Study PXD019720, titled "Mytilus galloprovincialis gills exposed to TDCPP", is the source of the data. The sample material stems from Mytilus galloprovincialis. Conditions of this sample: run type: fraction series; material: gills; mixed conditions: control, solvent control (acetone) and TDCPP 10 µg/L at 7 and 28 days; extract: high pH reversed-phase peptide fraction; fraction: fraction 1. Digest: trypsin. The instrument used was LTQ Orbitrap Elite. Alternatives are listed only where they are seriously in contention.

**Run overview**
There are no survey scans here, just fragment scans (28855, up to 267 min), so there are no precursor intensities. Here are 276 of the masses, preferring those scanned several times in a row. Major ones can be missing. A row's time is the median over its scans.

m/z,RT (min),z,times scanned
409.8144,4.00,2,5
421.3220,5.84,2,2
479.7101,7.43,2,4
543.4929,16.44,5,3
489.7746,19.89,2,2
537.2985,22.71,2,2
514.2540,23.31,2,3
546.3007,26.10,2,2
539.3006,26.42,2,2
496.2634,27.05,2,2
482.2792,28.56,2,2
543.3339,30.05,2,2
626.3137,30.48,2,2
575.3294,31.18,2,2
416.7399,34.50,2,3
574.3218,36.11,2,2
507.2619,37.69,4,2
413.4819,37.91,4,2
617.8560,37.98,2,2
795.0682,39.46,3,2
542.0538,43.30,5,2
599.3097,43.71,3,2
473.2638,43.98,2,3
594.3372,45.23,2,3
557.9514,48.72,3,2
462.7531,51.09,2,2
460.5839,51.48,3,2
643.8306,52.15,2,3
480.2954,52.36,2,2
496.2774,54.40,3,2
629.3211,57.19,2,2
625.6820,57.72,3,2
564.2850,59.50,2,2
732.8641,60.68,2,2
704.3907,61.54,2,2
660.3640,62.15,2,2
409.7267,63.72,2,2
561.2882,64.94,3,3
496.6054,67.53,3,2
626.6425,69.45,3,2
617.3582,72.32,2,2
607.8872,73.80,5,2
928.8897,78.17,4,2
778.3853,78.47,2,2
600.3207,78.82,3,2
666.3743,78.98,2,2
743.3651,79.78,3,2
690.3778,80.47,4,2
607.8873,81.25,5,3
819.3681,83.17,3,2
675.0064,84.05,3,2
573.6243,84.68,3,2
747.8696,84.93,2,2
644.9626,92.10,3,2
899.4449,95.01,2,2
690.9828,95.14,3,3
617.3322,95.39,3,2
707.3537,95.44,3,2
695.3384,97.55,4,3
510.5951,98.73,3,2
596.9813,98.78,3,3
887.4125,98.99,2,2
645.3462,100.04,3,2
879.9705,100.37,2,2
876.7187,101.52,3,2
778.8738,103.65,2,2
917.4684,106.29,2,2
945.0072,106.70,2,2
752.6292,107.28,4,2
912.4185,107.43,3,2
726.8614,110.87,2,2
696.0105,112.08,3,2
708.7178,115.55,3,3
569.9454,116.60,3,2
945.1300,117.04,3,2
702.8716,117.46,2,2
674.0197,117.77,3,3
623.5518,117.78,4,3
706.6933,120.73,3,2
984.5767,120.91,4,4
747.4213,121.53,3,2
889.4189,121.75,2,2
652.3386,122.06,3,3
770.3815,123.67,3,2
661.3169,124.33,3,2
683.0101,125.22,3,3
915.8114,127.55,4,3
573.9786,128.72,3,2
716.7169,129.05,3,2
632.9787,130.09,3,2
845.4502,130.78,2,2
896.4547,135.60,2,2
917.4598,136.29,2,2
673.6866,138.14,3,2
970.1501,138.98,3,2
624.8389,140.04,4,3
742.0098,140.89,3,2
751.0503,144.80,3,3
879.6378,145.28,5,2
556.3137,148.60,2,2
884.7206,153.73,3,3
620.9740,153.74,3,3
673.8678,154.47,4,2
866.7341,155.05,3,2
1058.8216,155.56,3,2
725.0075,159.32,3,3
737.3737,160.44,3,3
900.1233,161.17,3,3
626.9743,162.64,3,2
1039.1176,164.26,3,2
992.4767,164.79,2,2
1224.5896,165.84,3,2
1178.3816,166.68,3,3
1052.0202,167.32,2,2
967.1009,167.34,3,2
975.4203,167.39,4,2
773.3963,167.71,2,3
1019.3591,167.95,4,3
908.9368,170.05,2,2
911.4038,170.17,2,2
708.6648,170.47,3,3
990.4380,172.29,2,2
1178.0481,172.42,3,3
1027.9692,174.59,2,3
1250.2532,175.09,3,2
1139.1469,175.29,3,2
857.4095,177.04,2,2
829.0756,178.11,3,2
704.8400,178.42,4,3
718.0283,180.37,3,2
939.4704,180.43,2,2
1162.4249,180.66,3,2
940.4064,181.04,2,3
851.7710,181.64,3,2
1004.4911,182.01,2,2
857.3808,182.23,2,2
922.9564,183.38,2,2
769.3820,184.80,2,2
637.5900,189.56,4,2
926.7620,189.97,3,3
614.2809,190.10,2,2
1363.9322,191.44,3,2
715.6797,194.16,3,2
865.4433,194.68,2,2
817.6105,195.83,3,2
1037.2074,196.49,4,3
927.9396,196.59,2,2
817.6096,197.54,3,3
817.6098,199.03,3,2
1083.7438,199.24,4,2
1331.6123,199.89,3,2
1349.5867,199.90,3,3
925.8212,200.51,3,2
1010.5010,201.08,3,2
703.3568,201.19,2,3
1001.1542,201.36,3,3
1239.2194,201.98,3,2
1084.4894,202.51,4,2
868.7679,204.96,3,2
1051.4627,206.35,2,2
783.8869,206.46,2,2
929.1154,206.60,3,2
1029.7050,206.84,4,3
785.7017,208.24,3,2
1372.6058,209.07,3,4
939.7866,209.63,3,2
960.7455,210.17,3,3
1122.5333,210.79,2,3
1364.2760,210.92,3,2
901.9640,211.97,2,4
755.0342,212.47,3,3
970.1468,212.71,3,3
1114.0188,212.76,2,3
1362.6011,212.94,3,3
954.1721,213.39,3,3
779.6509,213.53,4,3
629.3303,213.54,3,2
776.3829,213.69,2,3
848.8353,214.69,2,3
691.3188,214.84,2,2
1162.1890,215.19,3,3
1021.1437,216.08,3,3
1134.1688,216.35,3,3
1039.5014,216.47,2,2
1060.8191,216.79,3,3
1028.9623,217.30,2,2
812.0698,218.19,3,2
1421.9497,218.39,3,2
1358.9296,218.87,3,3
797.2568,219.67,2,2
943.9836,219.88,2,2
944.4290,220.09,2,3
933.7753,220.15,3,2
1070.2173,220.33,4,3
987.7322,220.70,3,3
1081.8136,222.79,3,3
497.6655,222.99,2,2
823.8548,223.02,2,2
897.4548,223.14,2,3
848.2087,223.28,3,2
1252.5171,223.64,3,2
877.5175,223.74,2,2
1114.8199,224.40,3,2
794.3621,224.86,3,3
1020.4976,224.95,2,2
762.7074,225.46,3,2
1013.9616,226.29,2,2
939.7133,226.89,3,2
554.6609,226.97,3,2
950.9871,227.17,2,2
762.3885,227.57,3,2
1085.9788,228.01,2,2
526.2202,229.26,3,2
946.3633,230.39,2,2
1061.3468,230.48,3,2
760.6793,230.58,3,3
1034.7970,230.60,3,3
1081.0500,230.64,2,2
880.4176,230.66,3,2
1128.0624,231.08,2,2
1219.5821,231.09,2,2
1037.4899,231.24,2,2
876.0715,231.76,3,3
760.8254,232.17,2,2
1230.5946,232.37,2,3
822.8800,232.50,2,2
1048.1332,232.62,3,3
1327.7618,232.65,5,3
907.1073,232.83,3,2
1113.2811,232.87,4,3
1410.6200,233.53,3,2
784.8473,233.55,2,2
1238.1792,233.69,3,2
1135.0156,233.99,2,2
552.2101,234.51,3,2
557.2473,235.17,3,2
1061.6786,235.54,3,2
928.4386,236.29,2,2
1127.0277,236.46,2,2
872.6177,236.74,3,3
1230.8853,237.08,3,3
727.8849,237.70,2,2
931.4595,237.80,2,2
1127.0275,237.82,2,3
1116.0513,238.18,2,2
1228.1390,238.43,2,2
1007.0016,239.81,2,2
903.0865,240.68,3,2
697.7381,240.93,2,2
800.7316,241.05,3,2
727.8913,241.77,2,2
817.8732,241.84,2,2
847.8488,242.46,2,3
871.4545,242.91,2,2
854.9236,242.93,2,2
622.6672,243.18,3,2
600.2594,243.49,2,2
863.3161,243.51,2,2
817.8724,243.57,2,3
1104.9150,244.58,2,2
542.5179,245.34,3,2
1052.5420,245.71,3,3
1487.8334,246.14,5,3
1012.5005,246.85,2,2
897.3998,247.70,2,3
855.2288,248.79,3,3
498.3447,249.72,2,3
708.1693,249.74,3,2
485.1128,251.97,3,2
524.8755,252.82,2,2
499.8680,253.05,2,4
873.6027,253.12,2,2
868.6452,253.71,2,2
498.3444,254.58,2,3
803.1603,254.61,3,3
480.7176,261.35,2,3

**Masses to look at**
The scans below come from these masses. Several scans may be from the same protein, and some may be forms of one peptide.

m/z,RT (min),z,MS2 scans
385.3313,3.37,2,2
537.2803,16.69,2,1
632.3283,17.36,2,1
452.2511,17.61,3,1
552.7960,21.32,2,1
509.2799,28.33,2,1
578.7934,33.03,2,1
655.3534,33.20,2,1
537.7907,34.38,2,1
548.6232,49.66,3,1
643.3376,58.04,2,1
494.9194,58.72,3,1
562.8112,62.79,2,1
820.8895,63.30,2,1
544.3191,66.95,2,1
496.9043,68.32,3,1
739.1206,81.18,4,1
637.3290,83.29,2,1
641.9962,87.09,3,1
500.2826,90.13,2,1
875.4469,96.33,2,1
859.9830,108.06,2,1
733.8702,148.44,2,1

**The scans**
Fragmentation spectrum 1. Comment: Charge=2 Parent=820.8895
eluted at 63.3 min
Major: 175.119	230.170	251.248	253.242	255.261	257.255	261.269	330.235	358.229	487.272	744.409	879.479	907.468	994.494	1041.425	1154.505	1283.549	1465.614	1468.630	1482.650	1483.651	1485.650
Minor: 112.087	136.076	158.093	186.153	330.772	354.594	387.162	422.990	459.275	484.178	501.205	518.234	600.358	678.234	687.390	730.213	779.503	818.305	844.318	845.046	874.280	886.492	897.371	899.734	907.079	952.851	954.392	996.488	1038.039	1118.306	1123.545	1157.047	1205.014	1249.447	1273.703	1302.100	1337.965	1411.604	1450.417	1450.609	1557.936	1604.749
Possible peptides:
1) [TMT6plex]-QELSGYSENNDR (99%)
Assigned peaks: 230.170 whole tag, 487.272 b2, 175.119 y1, 1041.425 y9, 1154.505 y10, 1283.549 y11, 358.229 b1, 744.409 b5, 907.468 b6, 879.479 a6, 330.235 a1, 994.494 b7, 518.234 y4, 600.358 b3, 954.392 y8, 897.371 y7, 459.275 a2, 1123.545 b8, 136.076 Y immonium, 687.390 b4, 387.162 y3-NH3, 501.205 y4-NH3, 112.087 R-NH3 immonium, 158.093 y1-NH3

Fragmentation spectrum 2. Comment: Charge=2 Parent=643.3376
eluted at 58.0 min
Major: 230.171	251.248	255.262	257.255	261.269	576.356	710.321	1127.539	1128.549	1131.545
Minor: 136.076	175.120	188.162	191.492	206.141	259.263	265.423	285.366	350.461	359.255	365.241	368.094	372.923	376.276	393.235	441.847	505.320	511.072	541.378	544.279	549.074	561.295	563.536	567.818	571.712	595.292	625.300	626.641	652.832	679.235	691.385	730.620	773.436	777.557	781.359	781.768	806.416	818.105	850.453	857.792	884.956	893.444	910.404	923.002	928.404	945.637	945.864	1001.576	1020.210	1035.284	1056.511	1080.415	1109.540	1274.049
Possible peptides:
1) [TMT6plex]-YSDDAEK[TMT6plex] (99%)
Assigned peaks: 230.171 whole tag, 710.321 b4, 576.356 y3, 893.444 y6, 376.276 y1, 691.385 y4, 781.359 b5, 910.404 b6, 595.292 b3, 365.241 a1, 806.416 y5, 136.076 Y immonium, 505.320 y2, 393.235 b1

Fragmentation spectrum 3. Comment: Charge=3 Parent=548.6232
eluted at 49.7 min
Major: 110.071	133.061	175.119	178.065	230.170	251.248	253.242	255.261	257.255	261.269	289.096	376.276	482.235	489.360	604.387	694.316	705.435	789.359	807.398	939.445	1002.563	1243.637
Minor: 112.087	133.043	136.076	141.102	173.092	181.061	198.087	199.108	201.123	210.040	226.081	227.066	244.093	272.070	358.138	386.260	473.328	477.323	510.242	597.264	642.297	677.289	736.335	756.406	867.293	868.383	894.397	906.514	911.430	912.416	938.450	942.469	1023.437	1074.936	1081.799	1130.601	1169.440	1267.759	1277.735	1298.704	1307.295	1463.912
Possible peptides:
1) DQNQRPEATDIK[TMT6plex] (99%)
Assigned peaks: 376.276 y1, 489.360 y2, 604.387 y3, 230.170 whole tag, 1002.563 y7, 705.435 y4, 244.093 b2, 868.383 b7, 227.066 b2-NH3, 358.138 b3, 756.406 y11-NH3++, 642.297 b5, 112.087 R-NH3 immonium, 1023.437 b9-NH3, 226.081 b2-H2O

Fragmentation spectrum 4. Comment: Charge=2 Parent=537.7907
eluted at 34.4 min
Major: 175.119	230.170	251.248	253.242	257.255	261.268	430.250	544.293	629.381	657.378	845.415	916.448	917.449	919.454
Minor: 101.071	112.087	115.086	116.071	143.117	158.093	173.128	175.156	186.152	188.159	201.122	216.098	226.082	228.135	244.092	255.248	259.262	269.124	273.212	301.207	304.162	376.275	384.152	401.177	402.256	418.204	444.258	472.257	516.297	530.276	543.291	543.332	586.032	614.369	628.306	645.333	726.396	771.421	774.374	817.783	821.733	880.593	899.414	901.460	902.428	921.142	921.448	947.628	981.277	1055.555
Possible peptides:
1) [TMT6plex]-AENINER (99%)
Assigned peaks: 544.293 b3, 175.119 y1, 230.170 whole tag, 430.250 b2, 657.378 b4, 629.381 a4, 774.374 y6, 645.333 y5, 771.421 b5, 158.093 y1-NH3, 301.207 b1, 273.212 a1, 112.087 R-NH3 immonium, 516.297 a3, 304.162 y2, 628.306 y5-NH3, 402.256 a2, 401.177 y3-NH3, 418.204 y3

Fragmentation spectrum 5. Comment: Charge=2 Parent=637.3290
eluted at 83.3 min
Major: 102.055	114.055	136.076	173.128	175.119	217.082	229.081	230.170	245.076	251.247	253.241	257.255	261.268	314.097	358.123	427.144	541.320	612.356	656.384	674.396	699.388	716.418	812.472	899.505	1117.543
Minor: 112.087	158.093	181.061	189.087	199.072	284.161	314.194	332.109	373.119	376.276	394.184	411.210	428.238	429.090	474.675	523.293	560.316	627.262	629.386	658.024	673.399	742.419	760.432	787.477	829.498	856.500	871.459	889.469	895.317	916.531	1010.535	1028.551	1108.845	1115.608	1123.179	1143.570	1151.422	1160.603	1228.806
Possible peptides:
1) [Acetyl]-ADESLSALNRR (98%)
Assigned peaks: 699.388 y6-NH3, 175.119 y1, 899.505 y8-NH3, 245.076 internal DE, 229.081 b2, 812.472 y7-NH3, 612.356 y5-NH3, 102.055 E immonium, 114.055 b1, 358.123 b3, 716.418 y6, 314.097 internal DES-H2O, 541.320 y4-NH3, 217.082 internal ES, 427.144 b4-H2O, 916.531 y8, 112.087 R-NH3 immonium, 1028.551 y9-NH3, 158.093 y1-NH3, 332.109 internal DES, 1143.570 y10-NH3, 428.238 y3-NH3, 829.498 y7, 523.293 y9++, 1160.603 y10, 199.072 internal ES-H2O, 627.262 b6-H2O, 314.194 y2-NH3, 189.087 internal ES-CO, 629.386 y5

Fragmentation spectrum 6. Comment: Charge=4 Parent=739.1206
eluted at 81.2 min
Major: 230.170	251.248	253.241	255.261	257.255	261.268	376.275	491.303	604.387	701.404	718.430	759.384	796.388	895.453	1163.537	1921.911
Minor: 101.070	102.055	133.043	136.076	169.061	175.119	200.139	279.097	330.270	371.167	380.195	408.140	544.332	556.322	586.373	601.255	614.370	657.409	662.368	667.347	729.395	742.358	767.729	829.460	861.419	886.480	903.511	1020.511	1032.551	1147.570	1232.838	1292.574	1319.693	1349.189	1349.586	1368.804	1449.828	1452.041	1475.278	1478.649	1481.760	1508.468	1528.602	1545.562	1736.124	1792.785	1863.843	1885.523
Possible peptides:
1) [TMT6plex]-REEN[Deamidated]GK[TMT6plex]EIC[Carbamidomethyl]C[Carbamidomethyl]ADEGQNLDK[TMT6plex] (90%)
Assigned peaks: 491.303 y2, 376.275 y1, 718.430 y4, 759.384 b4, 604.387 y3, 230.170 whole tag, 1921.911 b12, 701.404 y4-NH3, 903.511 y6, 886.480 y6-NH3, 829.460 y5-NH3, 101.070 Q immonium, 1032.551 y7, 544.332 internal GK[TMT6plex]E, 742.358 b4-NH3, 1147.570 y8, 102.055 E immonium, 380.195 b4++, 586.373 y3-H2O, 133.043 C(cam) immonium, 657.409 internal GK[TMT6plex]EI

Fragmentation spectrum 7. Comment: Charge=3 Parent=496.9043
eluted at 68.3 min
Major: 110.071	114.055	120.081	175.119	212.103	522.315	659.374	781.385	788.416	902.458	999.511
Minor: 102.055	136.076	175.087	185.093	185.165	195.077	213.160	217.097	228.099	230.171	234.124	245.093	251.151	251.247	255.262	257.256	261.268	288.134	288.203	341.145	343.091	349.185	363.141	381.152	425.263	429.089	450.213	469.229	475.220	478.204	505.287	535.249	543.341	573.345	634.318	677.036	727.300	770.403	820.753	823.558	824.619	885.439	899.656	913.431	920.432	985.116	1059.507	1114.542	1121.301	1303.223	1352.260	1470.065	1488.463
Possible peptides:
1) [Acetyl]-ANFDPNEHPHIR (99%)
Assigned peaks: 522.315 y4, 659.374 y5, 120.081 F immonium, 902.458 y7, 110.071 H immonium, 999.511 y8, 788.416 y6, 114.055 b1, 175.119 y1, 212.103 internal PN, 425.263 y3, 505.287 y4-NH3, 341.145 internal PNE, 228.099 b2, 102.055 E immonium, 478.204 internal PNEH, 363.141 internal NEH-H2O, 885.439 y7-NH3, 251.151 internal HI, 770.403 y6-H2O, 1114.542 y9, 288.203 y2, 381.152 internal NEH

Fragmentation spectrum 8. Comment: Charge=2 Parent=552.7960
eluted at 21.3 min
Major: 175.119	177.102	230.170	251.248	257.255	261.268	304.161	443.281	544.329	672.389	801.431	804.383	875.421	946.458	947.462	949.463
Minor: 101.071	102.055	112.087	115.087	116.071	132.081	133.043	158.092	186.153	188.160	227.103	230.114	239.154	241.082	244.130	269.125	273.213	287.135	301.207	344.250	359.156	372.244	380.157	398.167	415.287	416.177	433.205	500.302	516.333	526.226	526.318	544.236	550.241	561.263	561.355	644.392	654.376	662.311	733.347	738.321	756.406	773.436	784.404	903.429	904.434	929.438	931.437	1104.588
Possible peptides:
1) [TMT6plex]-AAATQEER (99%)
Assigned peaks: 175.119 y1, 230.170 whole tag, 304.161 y2, 443.281 b3, 544.329 b4, 672.389 b5, 804.383 y7, 801.431 b6, 372.244 b2, 301.207 b1, 1104.588 parent, 526.318 b4-H2O, 158.092 y1-NH3, 102.055 E immonium, 273.213 a1, 644.392 a5, 733.347 y6, 773.436 a6, 662.311 y5, 287.135 y2-NH3, 101.071 Q immonium, 415.287 a3, 112.087 R-NH3 immonium, 344.250 a2, 561.263 y4, 516.333 a4, 544.236 y4-NH3, 359.156 internal TQE, 416.177 y3-NH3, 654.376 b5-H2O, 784.404 b6-NH3, 244.130 internal AAT, 433.205 y3

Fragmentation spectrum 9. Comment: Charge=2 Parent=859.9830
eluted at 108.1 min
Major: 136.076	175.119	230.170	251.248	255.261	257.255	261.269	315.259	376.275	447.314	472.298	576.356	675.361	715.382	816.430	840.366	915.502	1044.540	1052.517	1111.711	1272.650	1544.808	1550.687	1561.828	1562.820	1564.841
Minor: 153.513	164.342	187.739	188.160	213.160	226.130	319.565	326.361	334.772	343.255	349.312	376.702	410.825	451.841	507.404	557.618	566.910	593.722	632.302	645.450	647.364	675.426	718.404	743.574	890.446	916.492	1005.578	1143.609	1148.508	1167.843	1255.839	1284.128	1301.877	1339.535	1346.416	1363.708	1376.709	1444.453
Possible peptides:
1) [TMT6plex]-IEQDTVEVEAK[TMT6plex] (99%)
Assigned peaks: 230.170 whole tag, 715.382 b4, 1044.540 b7, 816.430 b5, 576.356 y3, 447.314 y2, 315.259 a1, 1272.650 b9, 472.298 b2, 915.502 b6, 376.275 y1, 1376.709 y10, 675.426 y4, 1143.609 b8, 343.255 b1

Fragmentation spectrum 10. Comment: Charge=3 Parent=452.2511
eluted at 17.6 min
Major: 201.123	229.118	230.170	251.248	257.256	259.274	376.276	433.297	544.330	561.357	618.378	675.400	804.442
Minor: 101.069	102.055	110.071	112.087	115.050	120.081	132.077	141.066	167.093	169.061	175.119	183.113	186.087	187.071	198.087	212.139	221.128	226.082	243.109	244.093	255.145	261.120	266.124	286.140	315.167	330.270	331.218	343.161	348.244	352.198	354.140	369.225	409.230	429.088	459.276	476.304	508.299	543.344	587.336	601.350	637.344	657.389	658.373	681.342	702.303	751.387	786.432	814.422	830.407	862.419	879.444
Possible peptides:
1) [TMT6plex]-TQQNERPPR (90%)
Assigned peaks: 230.170 whole tag, 369.225 y3, 102.055 E immonium, 175.119 y1, 459.276 b2, 751.387 y6-NH3, 352.198 y3-NH3, 331.218 b1, 879.444 y7-NH3, 587.336 b3, 508.299 y4-NH3, 637.344 y5-NH3, 112.087 R-NH3 immonium, 255.145 y2-NH3

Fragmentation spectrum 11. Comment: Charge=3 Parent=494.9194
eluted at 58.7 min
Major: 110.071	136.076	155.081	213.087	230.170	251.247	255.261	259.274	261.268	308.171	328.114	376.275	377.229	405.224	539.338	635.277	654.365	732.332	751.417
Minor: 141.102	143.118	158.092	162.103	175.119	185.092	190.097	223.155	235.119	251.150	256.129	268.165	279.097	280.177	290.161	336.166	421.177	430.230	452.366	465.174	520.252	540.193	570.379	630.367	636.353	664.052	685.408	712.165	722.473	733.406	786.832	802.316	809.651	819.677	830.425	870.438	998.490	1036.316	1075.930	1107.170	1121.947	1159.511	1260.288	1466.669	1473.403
Possible peptides:
1) PGIHPDDPDYK[TMT6plex] (99%)
Assigned peaks: 110.071 H immonium, 539.338 y2, 376.275 y1, 136.076 Y immonium, 654.365 y3, 328.114 internal PDD, 751.417 y4, 377.229 a4, 405.224 b4, 230.170 whole tag, 213.087 internal PD, 308.171 internal GIH, 732.332 b7, 155.081 b2, 465.174 internal HPDD, 185.092 internal PD-CO, 733.406 y4-H2O, 540.193 internal PDDPD, 235.119 internal HP, 268.165 b3, 636.353 y3-H2O, 223.155 internal IH-CO, 279.097 internal DY, 251.150 internal IH

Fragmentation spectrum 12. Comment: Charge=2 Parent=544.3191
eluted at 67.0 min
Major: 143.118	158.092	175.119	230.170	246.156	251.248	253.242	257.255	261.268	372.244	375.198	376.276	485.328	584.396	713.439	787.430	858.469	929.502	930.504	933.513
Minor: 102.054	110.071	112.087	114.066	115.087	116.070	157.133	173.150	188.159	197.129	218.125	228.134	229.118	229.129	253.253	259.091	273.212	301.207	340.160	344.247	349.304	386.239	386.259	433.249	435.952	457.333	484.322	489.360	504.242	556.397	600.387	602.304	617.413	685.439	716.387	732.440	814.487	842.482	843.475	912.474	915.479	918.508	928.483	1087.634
Possible peptides:
1) [TMT6plex]-AAIVEEAR (99%)
Assigned peaks: 485.328 b3, 175.119 y1, 230.170 whole tag, 246.156 y2, 713.439 b5, 584.396 b4, 372.244 b2, 787.430 y7, 375.198 y3, 158.092 y1-NH3, 842.482 b6, 301.207 b1, 1087.634 parent, 229.129 y2-NH3, 102.054 E immonium, 273.212 a1, 814.487 a6, 457.333 a3, 504.242 y4, 716.387 y6, 685.439 a5, 556.397 a4, 112.087 R-NH3 immonium, 344.247 a2

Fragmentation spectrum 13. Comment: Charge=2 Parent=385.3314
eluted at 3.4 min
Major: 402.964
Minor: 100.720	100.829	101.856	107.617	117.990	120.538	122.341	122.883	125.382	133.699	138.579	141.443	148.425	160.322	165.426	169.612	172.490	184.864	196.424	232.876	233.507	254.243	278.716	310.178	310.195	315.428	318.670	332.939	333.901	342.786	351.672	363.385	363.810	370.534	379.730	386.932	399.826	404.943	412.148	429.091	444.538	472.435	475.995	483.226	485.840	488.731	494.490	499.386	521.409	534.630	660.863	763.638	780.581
Possible peptides: no peptide assigned

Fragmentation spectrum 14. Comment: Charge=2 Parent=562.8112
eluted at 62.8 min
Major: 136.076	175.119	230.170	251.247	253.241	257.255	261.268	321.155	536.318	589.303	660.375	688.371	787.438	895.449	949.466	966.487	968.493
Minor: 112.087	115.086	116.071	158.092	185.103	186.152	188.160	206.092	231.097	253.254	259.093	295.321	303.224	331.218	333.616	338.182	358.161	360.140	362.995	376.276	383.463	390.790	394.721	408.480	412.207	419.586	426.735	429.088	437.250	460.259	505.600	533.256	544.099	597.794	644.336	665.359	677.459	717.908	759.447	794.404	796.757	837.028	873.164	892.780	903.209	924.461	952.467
Possible peptides:
1) [TMT6plex]-TEEVVYR (99%)
Assigned peaks: 688.371 b4, 589.303 b3, 175.119 y1, 136.076 Y immonium, 230.170 whole tag, 787.438 b5, 321.155 y2-NH3, 660.375 a4, 536.318 y4, 158.092 y1-NH3, 665.359 y5, 794.404 y6, 460.259 b2, 759.447 a5, 112.087 R-NH3 immonium, 338.182 y2, 331.218 b1, 358.161 internal EEV, 437.250 y3, 303.224 a1

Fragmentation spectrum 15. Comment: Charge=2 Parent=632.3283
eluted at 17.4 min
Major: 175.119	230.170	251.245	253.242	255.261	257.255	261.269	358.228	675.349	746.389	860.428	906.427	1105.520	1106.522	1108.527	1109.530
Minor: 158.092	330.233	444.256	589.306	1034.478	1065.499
Possible peptides:
1) [TMT6plex]-QSTEANQTR (99%)
Assigned peaks: 675.349 b4, 906.427 y8, 230.170 whole tag, 860.428 b6, 175.119 y1, 358.228 b1, 746.389 b5, 589.306 y5, 330.233 a1, 158.092 y1-NH3

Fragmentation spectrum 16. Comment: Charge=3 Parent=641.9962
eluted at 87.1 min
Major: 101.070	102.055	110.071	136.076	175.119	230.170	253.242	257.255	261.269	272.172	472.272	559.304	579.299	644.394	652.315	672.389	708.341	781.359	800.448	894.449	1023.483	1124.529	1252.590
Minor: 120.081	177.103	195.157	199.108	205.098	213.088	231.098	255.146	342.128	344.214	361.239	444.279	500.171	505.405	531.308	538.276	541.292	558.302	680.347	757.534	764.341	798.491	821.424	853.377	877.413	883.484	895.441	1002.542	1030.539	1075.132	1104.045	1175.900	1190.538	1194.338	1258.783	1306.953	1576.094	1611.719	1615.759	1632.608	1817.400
Possible peptides:
1) [TMT6plex]-NQSLQTEIENHEPR (99%)
Assigned peaks: 559.304 b3, 781.359 y6, 672.389 b4, 230.170 whole tag, 272.172 y2, 472.272 b2, 175.119 y1, 652.315 y5, 894.449 y7, 110.071 H immonium, 1252.590 y10, 102.055 E immonium, 800.448 b5, 1124.529 y9, 644.394 a4, 1023.483 y8, 101.070 Q immonium, 344.214 b1, 531.308 a3, 883.484 b6-H2O, 541.292 b3-H2O, 255.146 y2-NH3, 444.279 a2, 538.276 y4, 1030.539 b7, 231.098 internal TE, 877.413 y7-NH3, 213.088 internal TE-H2O, 1002.542 a7

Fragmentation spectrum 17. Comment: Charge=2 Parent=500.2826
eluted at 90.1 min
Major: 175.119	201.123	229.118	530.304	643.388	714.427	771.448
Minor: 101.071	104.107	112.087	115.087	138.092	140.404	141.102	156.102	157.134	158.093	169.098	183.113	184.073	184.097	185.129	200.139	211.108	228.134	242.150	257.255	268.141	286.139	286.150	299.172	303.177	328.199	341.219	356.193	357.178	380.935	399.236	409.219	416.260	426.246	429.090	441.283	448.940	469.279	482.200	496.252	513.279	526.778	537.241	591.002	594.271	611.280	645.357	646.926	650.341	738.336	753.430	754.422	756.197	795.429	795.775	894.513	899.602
Possible peptides:
1) DLGAINIQR (95%)
Assigned peaks: 201.123 a2, 771.448 y7, 643.388 y5, 530.304 y4, 229.118 b2, 175.119 y1, 714.427 y6, 286.139 b3, 286.150 y2-NH3, 228.134 internal IN, 242.150 internal IQ, 513.279 y4-NH3, 200.139 internal IN-CO, 303.177 y2, 416.260 y3, 356.193 internal NIQ, 299.172 internal AIN, 357.178 b4, 754.422 y7-NH3, 469.279 internal INIQ, 158.093 y1-NH3, 101.071 Q immonium, 341.219 internal INI, 157.134 internal AI-CO, 112.087 R-NH3 immonium, 399.236 y3-NH3, 211.108 b2-H2O, 185.129 internal AI

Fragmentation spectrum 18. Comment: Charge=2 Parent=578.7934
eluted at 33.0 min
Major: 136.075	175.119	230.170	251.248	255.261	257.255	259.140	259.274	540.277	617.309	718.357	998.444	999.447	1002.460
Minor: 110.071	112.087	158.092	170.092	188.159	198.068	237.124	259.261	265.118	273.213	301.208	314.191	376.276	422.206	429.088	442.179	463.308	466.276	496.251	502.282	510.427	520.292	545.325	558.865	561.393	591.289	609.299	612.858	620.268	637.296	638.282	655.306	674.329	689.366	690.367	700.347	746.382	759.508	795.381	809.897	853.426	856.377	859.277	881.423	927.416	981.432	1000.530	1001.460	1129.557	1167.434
Possible peptides:
1) [TMT6plex]-AGSGN[Deamidated]TYTR (99%)
Assigned peaks: 540.277 y4, 617.309 b5, 230.170 whole tag, 175.119 y1, 136.075 Y immonium, 718.357 b6, 259.140 y2-NH3, 856.377 y8, 881.423 b7, 158.092 y1-NH3, 690.367 a6, 502.282 b4, 301.208 b1, 655.306 y5, 273.213 a1, 853.426 a7, 700.347 b6-H2O, 422.206 y3-NH3, 638.282 y5-NH3, 112.087 R-NH3 immonium, 637.296 y5-H2O

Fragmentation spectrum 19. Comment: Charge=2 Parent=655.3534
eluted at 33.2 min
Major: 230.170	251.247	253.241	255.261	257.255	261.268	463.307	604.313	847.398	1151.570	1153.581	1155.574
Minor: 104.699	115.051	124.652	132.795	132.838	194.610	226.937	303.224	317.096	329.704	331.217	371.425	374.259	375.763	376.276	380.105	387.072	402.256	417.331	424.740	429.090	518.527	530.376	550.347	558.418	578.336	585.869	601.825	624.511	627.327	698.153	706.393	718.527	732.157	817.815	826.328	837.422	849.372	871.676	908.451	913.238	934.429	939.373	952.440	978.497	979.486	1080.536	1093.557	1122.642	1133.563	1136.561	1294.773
Possible peptides:
1) [TMT6plex]-TASDQDSK[TMT6plex] (99%)
Assigned peaks: 230.170 whole tag, 847.398 b6, 463.307 y2, 604.313 b4, 908.451 y6, 979.486 y7, 331.217 b1, 934.429 b7, 303.224 a1, 376.276 y1, 402.256 b2, 578.336 y3, 706.393 y4, 374.259 a2

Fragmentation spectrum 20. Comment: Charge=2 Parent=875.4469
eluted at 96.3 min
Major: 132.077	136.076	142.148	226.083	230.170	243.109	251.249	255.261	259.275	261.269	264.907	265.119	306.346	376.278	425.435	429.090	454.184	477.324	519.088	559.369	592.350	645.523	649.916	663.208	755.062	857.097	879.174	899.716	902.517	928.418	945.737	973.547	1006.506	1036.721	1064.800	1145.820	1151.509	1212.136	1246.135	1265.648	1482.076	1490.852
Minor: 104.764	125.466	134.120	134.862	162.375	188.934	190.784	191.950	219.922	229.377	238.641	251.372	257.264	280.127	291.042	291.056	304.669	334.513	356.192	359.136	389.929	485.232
Possible peptides:
1) NQLEYEAPNVDTK[TMT6plex] (99%)
Assigned peaks: 902.517 y6, 243.109 b2, 226.083 b2-NH3, 1265.648 y9, 592.350 y3, 973.547 y7, 376.278 y1, 230.170 whole tag, 136.076 Y immonium, 928.418 b8-NH3, 477.324 y2, 485.232 b4, 356.192 b3

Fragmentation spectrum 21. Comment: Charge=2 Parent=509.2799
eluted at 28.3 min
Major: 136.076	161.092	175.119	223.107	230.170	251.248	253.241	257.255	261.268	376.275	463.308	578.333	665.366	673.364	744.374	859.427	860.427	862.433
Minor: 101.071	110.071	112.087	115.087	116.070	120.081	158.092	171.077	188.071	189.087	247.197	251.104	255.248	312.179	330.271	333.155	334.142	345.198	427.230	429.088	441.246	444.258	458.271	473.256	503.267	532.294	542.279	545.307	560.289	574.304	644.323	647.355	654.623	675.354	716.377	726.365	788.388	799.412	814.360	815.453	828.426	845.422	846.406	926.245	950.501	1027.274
Possible peptides:
1) [TMT6plex]-DQSPSVR (70%)
Assigned peaks: 175.119 y1, 673.364 y6, 230.170 whole tag, 744.374 b5, 345.198 b1, 560.289 b3, 473.256 b2, 716.377 a5, 441.246 y4-NH3, 158.092 y1-NH3, 726.365 b5-H2O, 545.307 y5, 458.271 y4, 532.294 a3, 101.071 Q immonium, 542.279 b3-H2O, 112.087 R-NH3 immonium

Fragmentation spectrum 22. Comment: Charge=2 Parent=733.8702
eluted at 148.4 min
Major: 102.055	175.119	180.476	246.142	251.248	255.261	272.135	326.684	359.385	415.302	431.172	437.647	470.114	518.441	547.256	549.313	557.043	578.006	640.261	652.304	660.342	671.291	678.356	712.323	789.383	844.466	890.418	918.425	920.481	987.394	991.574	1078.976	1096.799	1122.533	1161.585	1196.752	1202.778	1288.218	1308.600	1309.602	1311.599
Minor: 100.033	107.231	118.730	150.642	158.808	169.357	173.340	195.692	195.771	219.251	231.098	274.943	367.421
Possible peptides:
1) [TMT6plex]-DSDIEELFNR (99%)
Assigned peaks: 918.425 b6, 920.481 y7, 547.256 b3, 175.119 y1, 1122.533 y9, 660.342 b4, 789.383 b5, 678.356 y5, 549.313 y4, 272.135 y2-NH3, 102.055 E immonium

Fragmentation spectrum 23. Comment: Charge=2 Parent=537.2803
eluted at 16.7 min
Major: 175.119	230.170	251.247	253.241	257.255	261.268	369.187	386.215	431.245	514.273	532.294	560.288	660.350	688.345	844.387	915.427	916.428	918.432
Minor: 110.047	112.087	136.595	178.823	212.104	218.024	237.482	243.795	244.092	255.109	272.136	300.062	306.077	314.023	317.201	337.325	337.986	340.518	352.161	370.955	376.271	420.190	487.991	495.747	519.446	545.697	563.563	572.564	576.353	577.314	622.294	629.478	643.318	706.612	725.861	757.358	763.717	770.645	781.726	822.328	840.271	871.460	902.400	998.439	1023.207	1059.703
Possible peptides:
1) [TMT6plex]-SNEQPNR (65%)
Assigned peaks: 560.288 b3, 688.345 b4, 175.119 y1, 369.187 y3-NH3, 431.245 b2, 230.170 whole tag, 532.294 a3, 514.273 y4, 660.350 a4, 386.215 y3, 643.318 y5, 317.201 b1, 757.358 y6, 112.087 R-NH3 immonium, 272.136 y2-NH3

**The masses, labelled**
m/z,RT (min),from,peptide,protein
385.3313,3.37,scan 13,no label,-
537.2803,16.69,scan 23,[TMT6plex]-SNEQPNR (uncertain),"Cytoplasmic FMR1-interacting protein (A0A8B6F6V8), if the peptide is right"
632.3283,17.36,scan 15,[TMT6plex]-QSTEANQTR,Protein phosphatase 1 regulatory subunit 12B (A0A8B6GLS2)
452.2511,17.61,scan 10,[TMT6plex]-TQQNERPPR,Plasminogen activator inhibitor 1 RNA-binding protein (A0A8B6ER32)
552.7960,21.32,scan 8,[TMT6plex]-AAATQEER,Spectrin beta chain (A0A8B6DFY0)
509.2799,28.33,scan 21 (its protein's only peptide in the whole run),[TMT6plex]-DQSPSVR (uncertain),"Maestro heat-like repeat-containing protein family member 1 (A0A8B6GHN6), if the peptide is right (rests on one peptide)"
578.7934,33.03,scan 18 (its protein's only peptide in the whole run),[TMT6plex]-AGSGN[Deamidated]TYTR,Short-chain collagen C4-like (A0A8B6FC70) (rests on one peptide)
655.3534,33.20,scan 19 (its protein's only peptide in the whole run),[TMT6plex]-TASDQDSK[TMT6plex],CCDC113/CCDC96 coiled-coil domain-containing protein (A0A8B6D3W8) (rests on one peptide)
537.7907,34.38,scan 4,[TMT6plex]-AENINER,Spectrin beta chain (A0A8B6DFY0)
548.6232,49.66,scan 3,DQNQRPEATDIK[TMT6plex],Receptor-interacting serine/threonine-protein kinase 5 (A0A8B6D3Z5)
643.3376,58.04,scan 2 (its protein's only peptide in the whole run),[TMT6plex]-YSDDAEK[TMT6plex],"Splicing factor, arginine/serine-rich 4/5/6 (A0A8B6HMD2) (rests on one peptide)"
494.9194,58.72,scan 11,PGIHPDDPDYK[TMT6plex],Myosin heavy chain 6/7 (A0A8B6GIC2)
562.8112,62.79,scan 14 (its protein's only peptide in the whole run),[TMT6plex]-TEEVVYR,Triosephosphate isomerase (A0A8B6BTY3) (rests on one peptide)
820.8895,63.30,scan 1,[TMT6plex]-QELSGYSENNDR,Protein phosphatase 1 regulatory subunit 32 (A0A8B6DUH0)
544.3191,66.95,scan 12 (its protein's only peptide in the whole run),[TMT6plex]-AAIVEEAR,Glutathione reductase (A0A8B6DU33) (rests on one peptide)
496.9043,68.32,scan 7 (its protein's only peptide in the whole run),[Acetyl]-ANFDPNEHPHIR,Galactose-1-phosphate uridylyltransferase (A0A8B6DZX4) (rests on one peptide)
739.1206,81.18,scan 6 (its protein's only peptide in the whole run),[TMT6plex]-REEN[Deamidated]GK[TMT6plex]EIC[Carbamidomethyl]C[Carbamidomethyl]ADEGQNLDK[TMT6plex],a variant or close relative of Tumor necrosis factor ligand superfamily member 10 (A0A8B6DWZ2) (rests on one peptide)
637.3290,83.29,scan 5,[Acetyl]-ADESLSALNRR,Protein phosphatase 1 regulatory subunit 12B (A0A8B6GLS2)
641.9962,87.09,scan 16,[TMT6plex]-NQSLQTEIENHEPR,Spectrin beta chain (A0A8B6DFY0)
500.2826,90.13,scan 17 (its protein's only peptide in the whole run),DLGAINIQR,NAD(P)H oxidase (H2O2-forming) (A0A8B6EV54) (rests on one peptide)
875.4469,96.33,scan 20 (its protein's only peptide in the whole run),NQLEYEAPNVDTK[TMT6plex],UDP-glucose:glycoprotein glucosyltransferase (A0A8B6CDP2) (rests on one peptide)
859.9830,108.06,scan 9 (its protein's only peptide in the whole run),[TMT6plex]-IEQDTVEVEAK[TMT6plex],Dynein axonemal heavy chain 7 (A0A8B6GAC6) (rests on one peptide)
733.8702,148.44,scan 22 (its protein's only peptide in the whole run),[TMT6plex]-DSDIEELFNR,Dehydrogenase/reductase SDR family member 1 (A0A8B6BVJ9) (rests on one peptide)

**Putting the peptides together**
- Scans 4, 8 and 16: 3 peptides of Spectrin beta chain (MGAL_10B079156, A0A8B6DFY0). These scans cover residues 1249-1255, 1527-1540 and 2064-2071 of its 2419 residues.
- Scans 5 and 15: 2 peptides of Protein phosphatase 1 regulatory subunit 12B (MGAL_10B027054, A0A8B6GLS2). These scans cover residues 2-12 and 379-387 of its 1048 residues.